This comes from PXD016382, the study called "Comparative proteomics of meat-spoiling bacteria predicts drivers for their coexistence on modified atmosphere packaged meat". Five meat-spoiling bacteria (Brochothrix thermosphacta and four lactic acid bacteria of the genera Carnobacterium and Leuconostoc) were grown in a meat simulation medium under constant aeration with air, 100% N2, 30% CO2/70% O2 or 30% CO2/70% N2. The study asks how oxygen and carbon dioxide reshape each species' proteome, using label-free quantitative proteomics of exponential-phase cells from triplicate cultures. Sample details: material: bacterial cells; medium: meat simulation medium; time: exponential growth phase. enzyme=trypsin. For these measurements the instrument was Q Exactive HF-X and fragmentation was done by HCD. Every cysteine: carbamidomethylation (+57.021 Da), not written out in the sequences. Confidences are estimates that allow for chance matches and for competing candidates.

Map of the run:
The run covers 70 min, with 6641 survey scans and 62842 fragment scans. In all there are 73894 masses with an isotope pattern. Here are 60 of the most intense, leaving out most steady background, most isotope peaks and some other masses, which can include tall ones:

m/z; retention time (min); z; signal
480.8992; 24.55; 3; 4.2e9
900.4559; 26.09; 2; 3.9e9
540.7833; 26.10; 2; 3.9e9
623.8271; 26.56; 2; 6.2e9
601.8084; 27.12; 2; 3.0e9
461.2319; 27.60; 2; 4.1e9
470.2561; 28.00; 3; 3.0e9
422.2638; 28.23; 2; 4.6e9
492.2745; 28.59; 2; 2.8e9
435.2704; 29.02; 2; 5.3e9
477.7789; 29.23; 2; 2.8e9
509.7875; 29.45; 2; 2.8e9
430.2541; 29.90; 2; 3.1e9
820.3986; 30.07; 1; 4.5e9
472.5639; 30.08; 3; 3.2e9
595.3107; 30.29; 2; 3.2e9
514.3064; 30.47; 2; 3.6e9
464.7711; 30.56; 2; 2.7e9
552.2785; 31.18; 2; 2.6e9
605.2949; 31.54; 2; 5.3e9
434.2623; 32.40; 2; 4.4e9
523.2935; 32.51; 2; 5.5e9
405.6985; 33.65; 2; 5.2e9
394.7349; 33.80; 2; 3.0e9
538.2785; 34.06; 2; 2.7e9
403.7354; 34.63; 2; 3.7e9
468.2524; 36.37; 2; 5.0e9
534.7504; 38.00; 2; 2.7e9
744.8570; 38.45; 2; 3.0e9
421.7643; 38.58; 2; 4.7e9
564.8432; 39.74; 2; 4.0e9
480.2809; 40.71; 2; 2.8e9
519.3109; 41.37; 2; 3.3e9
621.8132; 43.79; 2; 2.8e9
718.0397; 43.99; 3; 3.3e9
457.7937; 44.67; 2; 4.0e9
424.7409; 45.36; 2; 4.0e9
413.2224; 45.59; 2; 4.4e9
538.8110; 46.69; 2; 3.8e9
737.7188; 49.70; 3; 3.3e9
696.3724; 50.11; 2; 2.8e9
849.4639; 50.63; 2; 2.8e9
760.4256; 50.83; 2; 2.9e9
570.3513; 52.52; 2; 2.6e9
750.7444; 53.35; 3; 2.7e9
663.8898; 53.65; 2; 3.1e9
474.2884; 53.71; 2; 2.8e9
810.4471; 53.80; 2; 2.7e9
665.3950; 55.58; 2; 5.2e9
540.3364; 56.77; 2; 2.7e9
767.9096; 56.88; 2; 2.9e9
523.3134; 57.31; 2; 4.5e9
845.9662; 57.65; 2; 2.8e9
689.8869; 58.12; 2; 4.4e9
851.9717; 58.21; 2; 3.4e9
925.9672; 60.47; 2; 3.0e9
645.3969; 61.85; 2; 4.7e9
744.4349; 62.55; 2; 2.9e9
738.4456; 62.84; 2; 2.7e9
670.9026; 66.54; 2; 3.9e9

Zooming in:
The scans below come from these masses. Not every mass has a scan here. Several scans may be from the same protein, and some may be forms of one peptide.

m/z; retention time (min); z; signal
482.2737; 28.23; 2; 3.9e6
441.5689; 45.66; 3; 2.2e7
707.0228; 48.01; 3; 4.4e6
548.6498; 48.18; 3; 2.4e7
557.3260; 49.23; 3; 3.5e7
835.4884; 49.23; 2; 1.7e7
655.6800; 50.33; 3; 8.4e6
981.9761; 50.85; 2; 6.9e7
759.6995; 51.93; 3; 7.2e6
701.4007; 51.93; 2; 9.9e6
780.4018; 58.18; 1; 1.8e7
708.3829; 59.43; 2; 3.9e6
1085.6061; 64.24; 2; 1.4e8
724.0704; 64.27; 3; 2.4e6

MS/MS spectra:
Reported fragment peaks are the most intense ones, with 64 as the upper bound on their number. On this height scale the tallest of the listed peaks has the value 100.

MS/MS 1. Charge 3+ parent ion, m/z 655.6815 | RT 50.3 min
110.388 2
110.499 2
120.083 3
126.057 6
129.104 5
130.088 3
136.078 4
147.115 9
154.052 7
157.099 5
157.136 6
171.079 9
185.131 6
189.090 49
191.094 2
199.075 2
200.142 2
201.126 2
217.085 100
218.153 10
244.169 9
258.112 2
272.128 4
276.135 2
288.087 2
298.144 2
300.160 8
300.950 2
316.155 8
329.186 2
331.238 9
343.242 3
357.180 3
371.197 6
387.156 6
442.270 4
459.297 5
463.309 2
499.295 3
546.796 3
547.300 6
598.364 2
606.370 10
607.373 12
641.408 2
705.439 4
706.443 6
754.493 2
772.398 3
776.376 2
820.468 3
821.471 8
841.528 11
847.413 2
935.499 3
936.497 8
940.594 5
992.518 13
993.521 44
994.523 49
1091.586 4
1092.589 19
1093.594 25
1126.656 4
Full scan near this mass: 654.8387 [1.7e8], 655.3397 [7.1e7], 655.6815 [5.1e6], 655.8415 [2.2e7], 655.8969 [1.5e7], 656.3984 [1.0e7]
Peak annotations: 147.12 y1, 129.10 y1-H2O, 136.08 immonium Y, 130.09 y1-NH3, 120.08 immonium F, 772.40 y6, 463.31 b4
Peptide call: HVLILADTNSEFSYVEK [55%]
Source protein: Fe-S cluster assembly protein SufD (sufD, A0AAW9JWN3), if the peptide is right

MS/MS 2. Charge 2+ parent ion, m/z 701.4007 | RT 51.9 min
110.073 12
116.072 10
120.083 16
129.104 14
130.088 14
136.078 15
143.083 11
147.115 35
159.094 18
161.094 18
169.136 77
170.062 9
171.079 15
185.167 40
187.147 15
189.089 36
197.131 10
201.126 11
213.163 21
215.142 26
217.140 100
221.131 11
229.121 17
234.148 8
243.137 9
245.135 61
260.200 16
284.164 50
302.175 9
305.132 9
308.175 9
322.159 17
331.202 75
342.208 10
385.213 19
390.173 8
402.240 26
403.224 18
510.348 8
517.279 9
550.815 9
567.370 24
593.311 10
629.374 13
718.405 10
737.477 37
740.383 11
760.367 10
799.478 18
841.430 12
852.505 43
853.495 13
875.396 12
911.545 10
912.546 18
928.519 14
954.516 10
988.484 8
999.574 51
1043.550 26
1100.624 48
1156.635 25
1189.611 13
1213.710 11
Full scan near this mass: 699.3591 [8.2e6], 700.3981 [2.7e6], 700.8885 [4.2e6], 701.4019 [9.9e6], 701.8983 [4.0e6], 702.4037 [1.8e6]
Peak annotations: 999.57 y9, 284.16 b3-H2O, 1100.62 y10, 852.51 y8, 737.48 y7, 189.09 b2, 147.12 y1, 567.37 y5, 385.21 b4-H2O, 403.22 b4, 161.09 a2, 120.08 immonium F, 260.20 y2, 171.08 b2-H2O, 130.09 y1-NH3, 129.10 y1-H2O, 110.07 immonium H, 1213.71 y11, 302.18 b3, 308.18 int. IGH, 550.82 y10 2+, 510.35 y4
Peptide call: STLTFN[+0.9840]GIGHIIK [99%]
Source protein: Fe-S cluster assembly protein SufD (sufD, A0AAW9JWN3)

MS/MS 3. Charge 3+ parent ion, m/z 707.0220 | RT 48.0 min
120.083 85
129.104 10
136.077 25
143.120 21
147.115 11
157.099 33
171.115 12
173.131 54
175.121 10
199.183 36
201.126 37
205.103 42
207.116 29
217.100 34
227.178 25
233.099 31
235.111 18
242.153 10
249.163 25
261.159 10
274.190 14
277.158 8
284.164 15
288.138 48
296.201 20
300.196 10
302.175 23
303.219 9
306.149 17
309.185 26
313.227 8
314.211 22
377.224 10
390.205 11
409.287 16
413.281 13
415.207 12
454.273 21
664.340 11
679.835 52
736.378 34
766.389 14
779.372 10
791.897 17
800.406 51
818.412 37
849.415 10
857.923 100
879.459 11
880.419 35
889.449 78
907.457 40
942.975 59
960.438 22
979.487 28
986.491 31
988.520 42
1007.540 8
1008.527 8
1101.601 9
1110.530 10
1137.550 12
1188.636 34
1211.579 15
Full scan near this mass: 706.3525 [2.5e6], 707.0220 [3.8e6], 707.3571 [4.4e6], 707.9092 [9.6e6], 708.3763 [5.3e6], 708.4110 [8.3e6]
Peak annotations: 857.92 y14 2+, 120.08 immonium F, 942.98 y16 2+, 679.84 y11 2+, 800.41 y13 2+, 288.14 b3-H2O, 907.46 y15 2+, 818.41 b8, 217.10 b2-H2O, 736.38 y12 2+, 986.49 y17 2+, 207.12 a2, 136.08 immonium Y, 143.12 int. AV-CO, 235.11 b2, 306.15 b3, 791.90 y13-NH3 2+, 171.12 int. AV, 175.12 y1, 242.15 int. QL, 849.42 y14-NH3 2+
Peptide call: FSAVDQLGENTTTYFNRR [99%]
Source protein: Fe-S cluster assembly protein SufD (sufD, A0AAW9JWN3)
Probably mixed in: LLSLVASNNIEGGK/2 at m/z 707.91, with 147.12 y1, 227.18 b2, 261.16 y3, 314.21 b3, 390.21 y4, 889.45 y9, 988.52 y10, 1101.60 y11, 1188.64 y12

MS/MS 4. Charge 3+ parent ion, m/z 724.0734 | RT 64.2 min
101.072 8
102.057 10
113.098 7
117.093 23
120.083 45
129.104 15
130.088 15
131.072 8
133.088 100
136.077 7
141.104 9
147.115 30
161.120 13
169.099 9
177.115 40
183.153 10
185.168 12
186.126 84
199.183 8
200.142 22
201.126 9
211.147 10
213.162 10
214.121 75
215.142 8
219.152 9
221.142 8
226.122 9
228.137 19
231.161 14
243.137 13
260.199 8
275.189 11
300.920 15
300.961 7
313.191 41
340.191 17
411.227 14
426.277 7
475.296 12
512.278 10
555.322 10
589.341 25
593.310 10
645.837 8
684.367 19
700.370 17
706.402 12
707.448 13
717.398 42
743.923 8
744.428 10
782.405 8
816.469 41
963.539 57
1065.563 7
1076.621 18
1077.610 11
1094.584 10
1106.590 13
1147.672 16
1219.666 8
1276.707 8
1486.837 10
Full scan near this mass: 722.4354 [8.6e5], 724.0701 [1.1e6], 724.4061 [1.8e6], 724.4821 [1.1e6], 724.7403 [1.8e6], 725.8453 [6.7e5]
Peak annotations: 186.13 a2, 214.12 b2, 963.54 y8, 120.08 immonium F, 717.40 y6, 816.47 y7, 313.19 b3, 147.12 y1, 589.34 y5, 200.14 int. VQ-CO, 228.14 int. VQ, 684.37 b6, 1076.62 y9, 340.19 int. EPL, 700.37 y6-NH3, 1147.67 y10, 130.09 y1-NH3, 129.10 y1-H2O, 411.23 int. PLEA, 243.14 int. IE, 475.30 y4, 185.17 int. VI-CO, 555.32 b5, 744.43 y13 2+ M+1, 211.15 int. PL, 183.15 int. PL-CO, 213.16 int. VI, 1094.58 b10, 1486.84 y13, 102.06 immonium E, 743.92 y13 2+, 1276.71 y11, 215.14 int. IE-CO, 260.20 y2, 101.07 immonium Q, 426.28 b4
Peptide call: NVVIEEPLEALFVQNSQIK [99%]
Source protein: Fe-S cluster assembly protein SufD (sufD, A0AAW9JWN3)

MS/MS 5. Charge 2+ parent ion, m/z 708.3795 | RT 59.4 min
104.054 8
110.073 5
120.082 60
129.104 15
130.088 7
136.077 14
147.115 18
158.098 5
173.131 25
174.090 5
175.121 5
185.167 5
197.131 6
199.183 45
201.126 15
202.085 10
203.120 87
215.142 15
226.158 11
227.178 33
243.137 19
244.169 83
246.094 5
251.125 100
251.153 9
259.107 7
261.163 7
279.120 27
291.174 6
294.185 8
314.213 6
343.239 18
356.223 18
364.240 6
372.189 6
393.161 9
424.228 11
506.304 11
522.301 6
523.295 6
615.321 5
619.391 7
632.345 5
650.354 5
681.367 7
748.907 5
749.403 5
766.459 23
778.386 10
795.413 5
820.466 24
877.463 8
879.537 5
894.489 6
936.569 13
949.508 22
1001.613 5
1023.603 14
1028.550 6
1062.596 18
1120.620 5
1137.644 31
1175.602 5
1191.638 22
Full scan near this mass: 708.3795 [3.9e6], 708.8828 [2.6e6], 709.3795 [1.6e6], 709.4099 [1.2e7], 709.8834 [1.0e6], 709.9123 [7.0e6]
Peak annotations: 251.13 a2, 244.17 y2, 120.08 immonium F, 1137.64 y10, 279.12 b2, 766.46 y6, 343.24 y3, 147.12 y1, 129.10 y1-H2O, 136.08 immonium Y, 1023.60 y9, 936.57 y8, 226.16 y2-H2O, 506.30 y4, 424.23 int. FLY, 202.09 int. NS, 393.16 b3, 104.05 immonium M, 130.09 y1-NH3, 261.16 int. IF, 259.11 int. NSG, 619.39 y5, 523.30 int. FLYV, 372.19 int. NSGI, 197.13 int. VP, 246.09 int. MN, 879.54 y7, 174.09 int. NS-CO, 1120.62 y10-NH3
Peptide call: FMNSGIFLYVPK [99%]
Source protein: Fe-S cluster assembly protein SufD (sufD, A0AAW9JWN3)

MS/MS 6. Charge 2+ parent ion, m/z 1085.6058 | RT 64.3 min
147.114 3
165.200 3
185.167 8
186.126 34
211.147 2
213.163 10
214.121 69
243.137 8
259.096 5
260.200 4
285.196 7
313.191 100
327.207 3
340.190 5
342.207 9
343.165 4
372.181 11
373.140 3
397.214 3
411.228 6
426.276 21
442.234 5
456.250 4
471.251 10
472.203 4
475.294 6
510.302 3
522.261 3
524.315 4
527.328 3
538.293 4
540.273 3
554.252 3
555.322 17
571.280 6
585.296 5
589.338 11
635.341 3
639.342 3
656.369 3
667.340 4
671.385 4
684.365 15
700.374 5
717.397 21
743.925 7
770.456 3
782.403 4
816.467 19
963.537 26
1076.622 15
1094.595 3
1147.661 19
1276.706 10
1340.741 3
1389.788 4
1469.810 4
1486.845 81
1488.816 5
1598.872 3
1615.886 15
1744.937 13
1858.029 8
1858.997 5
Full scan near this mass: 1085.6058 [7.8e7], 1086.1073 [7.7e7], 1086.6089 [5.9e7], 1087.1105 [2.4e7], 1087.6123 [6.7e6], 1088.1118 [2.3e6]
Same neutral mass as scan 4, at another charge and at about the same time. Recurring here: scan 4's y6, y7, y8, y9, y10, y11, y13 and y13 2+.
Peak annotations: 313.19 b3, 1486.85 y13, 214.12 b2, 186.13 a2, 963.54 y8, 426.28 b4, 717.40 y6, 1147.66 y10, 816.47 y7, 555.32 b5, 1615.89 y14, 1076.62 y9, 684.37 b6, 1744.94 y15, 589.34 y5, 372.18 int. IEE, 1276.71 y11, 213.16 int. VI, 471.25 int. VIEE, 342.21 int. VIE, 243.14 int. IE, 1858.03 y16, 185.17 int. VI-CO, 743.93 y13 2+, 285.20 a3, 411.23 int. PLEA, 475.29 y4, 700.37 y6-NH3, 340.19 int. EPL, 259.10 int. EE, 1469.81 y13-NH3, 1389.79 y12, 538.29 b5-NH3, 671.39 int. PLEALF, 667.34 b6-NH3, 524.32 int. PLEAL, 260.20 y2, 1094.60 b10, 527.33 a5, 656.37 a6, 147.11 y1, 1598.87 y14-NH3, 211.15 int. PL
Peptide call: NVVIEEPLEALFVQNSQIK [99%]
Source protein: Fe-S cluster assembly protein SufD (sufD, A0AAW9JWN3)

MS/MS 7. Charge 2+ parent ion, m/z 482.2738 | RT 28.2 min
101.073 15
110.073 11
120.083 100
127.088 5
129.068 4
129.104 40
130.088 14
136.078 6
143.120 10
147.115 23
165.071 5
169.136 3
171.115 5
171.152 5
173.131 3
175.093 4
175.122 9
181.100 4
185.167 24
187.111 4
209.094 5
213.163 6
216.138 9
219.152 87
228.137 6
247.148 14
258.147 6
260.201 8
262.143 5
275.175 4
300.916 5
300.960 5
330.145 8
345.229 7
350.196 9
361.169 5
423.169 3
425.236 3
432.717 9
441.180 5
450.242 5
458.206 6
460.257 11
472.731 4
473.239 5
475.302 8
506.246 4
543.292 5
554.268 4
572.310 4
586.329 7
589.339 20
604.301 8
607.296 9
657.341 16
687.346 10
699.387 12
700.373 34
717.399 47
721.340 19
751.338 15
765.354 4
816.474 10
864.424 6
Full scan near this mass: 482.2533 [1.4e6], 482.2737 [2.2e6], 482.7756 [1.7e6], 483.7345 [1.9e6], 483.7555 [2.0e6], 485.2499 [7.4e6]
Compared with scan 6, this peptide measures about 1206.66 Da lighter. Recurring here: that scan's y1, y2, y5, y6 and y7.
Peak annotations: 120.08 immonium F, 219.15 a2, 717.40 y6, 129.10 y1-H2O, 700.37 y6-NH3, 147.12 y1, 589.34 y5, 101.07 immonium Q, 247.15 b2, 130.09 y1-NH3, 699.39 y6-H2O, 816.47 y7, 350.20 y6-H2O 2+, 330.15 int. QNS, 260.20 y2, 458.21 int. QNSQ, 228.14 int. VQ, 572.31 y5-NH3
Peptide call: FVQNSQIK [99%]
Source protein: Fe-S cluster assembly protein SufD (sufD, A0AAW9JWN3)

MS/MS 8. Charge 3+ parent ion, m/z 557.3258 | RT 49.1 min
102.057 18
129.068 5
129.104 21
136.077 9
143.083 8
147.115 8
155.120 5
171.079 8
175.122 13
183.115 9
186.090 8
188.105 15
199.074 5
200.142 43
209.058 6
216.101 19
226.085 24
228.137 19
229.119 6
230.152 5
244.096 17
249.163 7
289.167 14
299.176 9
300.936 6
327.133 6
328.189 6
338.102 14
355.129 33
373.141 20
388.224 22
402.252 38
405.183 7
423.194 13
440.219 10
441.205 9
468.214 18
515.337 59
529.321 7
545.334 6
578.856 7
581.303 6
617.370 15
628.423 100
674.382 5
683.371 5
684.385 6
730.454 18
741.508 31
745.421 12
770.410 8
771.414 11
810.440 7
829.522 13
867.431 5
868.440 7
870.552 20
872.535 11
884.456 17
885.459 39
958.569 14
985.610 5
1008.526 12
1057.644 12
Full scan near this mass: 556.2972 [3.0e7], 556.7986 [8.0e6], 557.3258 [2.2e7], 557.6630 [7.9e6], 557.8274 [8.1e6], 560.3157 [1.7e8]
Peak annotations: 388.22 y4, 129.10 y1-H2O, 216.10 b2, 730.45 y7, 102.06 immonium E, 188.11 a2, 617.37 y6, 958.57 y9, 829.52 y8, 1057.64 y10, 147.12 y1, 578.86 y11 2+, 529.32 y10 2+, 199.07 b2-NH3
Peptide call: NTANIVVEVITKPGSK [90%]
Source protein: Fe-S cluster assembly protein SufD (sufD, A0AAW9JWN3)

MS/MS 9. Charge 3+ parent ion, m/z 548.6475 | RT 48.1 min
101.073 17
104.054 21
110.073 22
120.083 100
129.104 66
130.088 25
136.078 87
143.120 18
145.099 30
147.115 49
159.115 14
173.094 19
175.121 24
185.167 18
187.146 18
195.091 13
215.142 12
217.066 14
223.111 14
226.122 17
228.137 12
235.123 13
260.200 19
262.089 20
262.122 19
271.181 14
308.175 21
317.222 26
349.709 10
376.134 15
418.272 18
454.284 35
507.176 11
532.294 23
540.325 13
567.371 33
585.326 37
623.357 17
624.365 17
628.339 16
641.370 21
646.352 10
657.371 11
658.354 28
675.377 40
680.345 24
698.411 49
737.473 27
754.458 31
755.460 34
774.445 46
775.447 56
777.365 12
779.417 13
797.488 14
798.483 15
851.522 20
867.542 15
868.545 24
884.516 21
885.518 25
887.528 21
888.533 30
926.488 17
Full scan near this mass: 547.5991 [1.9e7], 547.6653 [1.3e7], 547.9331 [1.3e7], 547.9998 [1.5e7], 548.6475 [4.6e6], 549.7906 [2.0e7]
Compared with scan 2, the neutral mass is about 242.13 Da heavier. Shared peaks include that scan's y1, y2, y5 and y7.
Peak annotations: 120.08 immonium F, 129.10 y1-H2O, 147.12 y1, 567.37 y5, 737.47 y7, 130.09 y1-NH3, 110.07 immonium H, 308.18 int. IGH, 851.52 y8, 260.20 y2, 187.15 y3 2+, 226.12 b2-H2O, 628.34 b6-H2O, 228.14 int. GIG, 646.35 b6
Peptide call: DKSTLTFNGIGHIIK [99%]
Source protein: Fe-S cluster assembly protein SufD (sufD, A0AAW9JWN3)
Probably mixed in: M[+15.9949]NNMSYSVLMHGLK/3 at m/z 547.60, with 262.09 b2, 317.22 y3, 376.13 b3, 454.28 y4, 507.18 b4, 585.33 y5, 698.41 y6, 884.52 y8

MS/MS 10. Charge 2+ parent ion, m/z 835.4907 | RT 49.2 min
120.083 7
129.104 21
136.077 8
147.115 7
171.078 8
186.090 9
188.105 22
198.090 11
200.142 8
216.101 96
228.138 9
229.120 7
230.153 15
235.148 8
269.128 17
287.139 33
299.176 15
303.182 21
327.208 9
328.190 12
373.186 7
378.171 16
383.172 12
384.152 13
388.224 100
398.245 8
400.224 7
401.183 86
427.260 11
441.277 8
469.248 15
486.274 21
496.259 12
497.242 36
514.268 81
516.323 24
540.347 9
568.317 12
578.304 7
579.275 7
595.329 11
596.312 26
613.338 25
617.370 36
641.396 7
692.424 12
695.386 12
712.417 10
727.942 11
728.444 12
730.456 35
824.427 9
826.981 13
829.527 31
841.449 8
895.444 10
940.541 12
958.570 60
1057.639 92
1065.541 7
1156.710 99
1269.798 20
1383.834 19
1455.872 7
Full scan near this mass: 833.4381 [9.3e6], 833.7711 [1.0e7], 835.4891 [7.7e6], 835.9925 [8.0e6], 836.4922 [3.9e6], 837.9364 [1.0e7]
Same neutral mass as scan 8, in a different charge state and at about the same time. The peaks in common include scan 8's b2, y1, y4, y6, y7, y8, y9 and y10.
Peak annotations: 388.22 y4, 1156.71 y11, 216.10 b2, 1057.64 y10, 401.18 b4, 514.27 b5, 958.57 y9, 497.24 b5-NH3, 617.37 y6, 730.46 y7, 287.14 b3, 829.53 y8, 596.31 b6-NH3, 613.34 b6, 516.32 y5, 188.11 a2, 486.27 a5, 129.10 y1-H2O, 1269.80 y12, 1383.83 y13, 269.13 b3-H2O, 230.15 int. TK, 299.18 int. ANI, 384.15 b4-NH3, 826.98 parent-NH3 2+, 728.44 y14 2+ M+1, 692.42 y13 2+, 496.26 b5-H2O, 695.39 b7-NH3, 383.17 b4-H2O, 328.19 int. VVE, 198.09 b2-H2O, 427.26 int. VVEV, 595.33 b6-H2O, 727.94 y14 2+, 228.14 int. NI, 824.43 b8-NH3, 327.21 int. NIV, 186.09 int. AN, 441.28 int. IVVE, 841.45 b8, 200.14 int. NI-CO, 398.25 int. ANIV, 147.12 y1, 229.12 int. VE, 400.22 int. TANI, 373.19 a4
Peptide call: NTANIVVEVITKPGSK [99%]
Source protein: Fe-S cluster assembly protein SufD (sufD, A0AAW9JWN3)

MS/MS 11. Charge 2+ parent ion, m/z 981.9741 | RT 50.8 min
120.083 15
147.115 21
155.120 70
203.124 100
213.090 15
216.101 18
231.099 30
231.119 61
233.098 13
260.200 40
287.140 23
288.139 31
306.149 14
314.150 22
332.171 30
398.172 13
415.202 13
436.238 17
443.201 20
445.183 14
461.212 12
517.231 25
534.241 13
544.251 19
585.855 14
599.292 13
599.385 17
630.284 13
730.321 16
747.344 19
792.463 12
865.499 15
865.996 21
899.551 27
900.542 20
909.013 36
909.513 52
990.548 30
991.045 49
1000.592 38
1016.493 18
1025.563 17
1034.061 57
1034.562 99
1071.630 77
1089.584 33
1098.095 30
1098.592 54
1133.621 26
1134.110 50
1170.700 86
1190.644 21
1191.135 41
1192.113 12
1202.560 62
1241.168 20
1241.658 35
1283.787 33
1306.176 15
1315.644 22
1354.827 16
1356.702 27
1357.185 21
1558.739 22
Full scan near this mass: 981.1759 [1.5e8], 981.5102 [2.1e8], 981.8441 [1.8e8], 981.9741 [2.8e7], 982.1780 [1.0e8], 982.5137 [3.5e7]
Peak annotations: 1202.56 y10, 288.14 b3-H2O, 1315.64 y11, 1558.74 y13, 1016.49 y8, 436.24 y3, 120.08 immonium F, 306.15 b3
Peptide call: FSAVDQLGENTTTYFNR [90%]
Source protein: Fe-S cluster assembly protein SufD (sufD, A0AAW9JWN3)
Probably mixed in: VMTETNAQSYSFNNAIVATGSRPIEIK/3 at m/z 981.18, with 147.12 y1, 231.12 b2, 260.20 y2, 332.17 b3, 461.21 b4, 599.39 y5, 747.34 b7, 1000.59 y9, 1071.63 y10, 1170.70 y11, 1283.79 y12, 1354.83 y13

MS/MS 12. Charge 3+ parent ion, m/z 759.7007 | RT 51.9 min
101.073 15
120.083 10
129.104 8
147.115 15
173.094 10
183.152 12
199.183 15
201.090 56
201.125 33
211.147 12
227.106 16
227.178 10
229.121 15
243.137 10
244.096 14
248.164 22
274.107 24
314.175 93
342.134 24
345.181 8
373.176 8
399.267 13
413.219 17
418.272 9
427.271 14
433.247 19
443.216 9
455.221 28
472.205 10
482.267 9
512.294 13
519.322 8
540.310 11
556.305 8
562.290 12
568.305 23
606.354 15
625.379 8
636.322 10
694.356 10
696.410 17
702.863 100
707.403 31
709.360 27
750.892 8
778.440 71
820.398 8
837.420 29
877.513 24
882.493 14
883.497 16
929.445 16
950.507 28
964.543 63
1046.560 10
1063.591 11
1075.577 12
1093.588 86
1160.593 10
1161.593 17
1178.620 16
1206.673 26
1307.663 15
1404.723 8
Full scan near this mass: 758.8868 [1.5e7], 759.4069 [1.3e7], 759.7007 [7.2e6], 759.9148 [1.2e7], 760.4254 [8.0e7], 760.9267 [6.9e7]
Peak annotations: 274.11 b3, 929.45 y9, 147.12 y1, 120.08 immonium F, 373.18 b4, 129.10 y1-H2O
Peptide call: TGDVVADFDSDLIGEGSHSEVK [40%]
Source protein: Fe-S cluster assembly protein SufD (sufD, A0AAW9JWN3), if the peptide is right

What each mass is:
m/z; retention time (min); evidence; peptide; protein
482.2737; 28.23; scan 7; FVQNSQIK; sufD
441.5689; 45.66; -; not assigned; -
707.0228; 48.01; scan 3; FSAVDQLGENTTTYFNRR; sufD
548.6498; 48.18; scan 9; DKSTLTFNGIGHIIK; sufD
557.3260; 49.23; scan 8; NTANIVVEVITKPGSK; sufD
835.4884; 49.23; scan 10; NTANIVVEVITKPGSK; sufD
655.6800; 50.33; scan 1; HVLILADTNSEFSYVEK (uncertain); sufD, if the peptide is right
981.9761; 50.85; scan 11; FSAVDQLGENTTTYFNR; sufD
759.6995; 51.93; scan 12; TGDVVADFDSDLIGEGSHSEVK (only a guess); sufD, if the peptide is right
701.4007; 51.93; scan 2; STLTFN[+0.9840]GIGHIIK; sufD
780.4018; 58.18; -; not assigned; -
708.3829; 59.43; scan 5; FMNSGIFLYVPK; sufD
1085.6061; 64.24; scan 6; NVVIEEPLEALFVQNSQIK; sufD
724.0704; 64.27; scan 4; NVVIEEPLEALFVQNSQIK; sufD

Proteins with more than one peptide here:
- Scans 2, 3, 4, 5, 6, 7, 8, 9, 10 and 11: 8 peptides of Fe-S cluster assembly protein SufD (sufD, A0AAW9JWN3). These scans cover residues 144-174, 205-220, 223-240 and 315-329 of its 428 residues. Scans 1 and 12 may belong here too.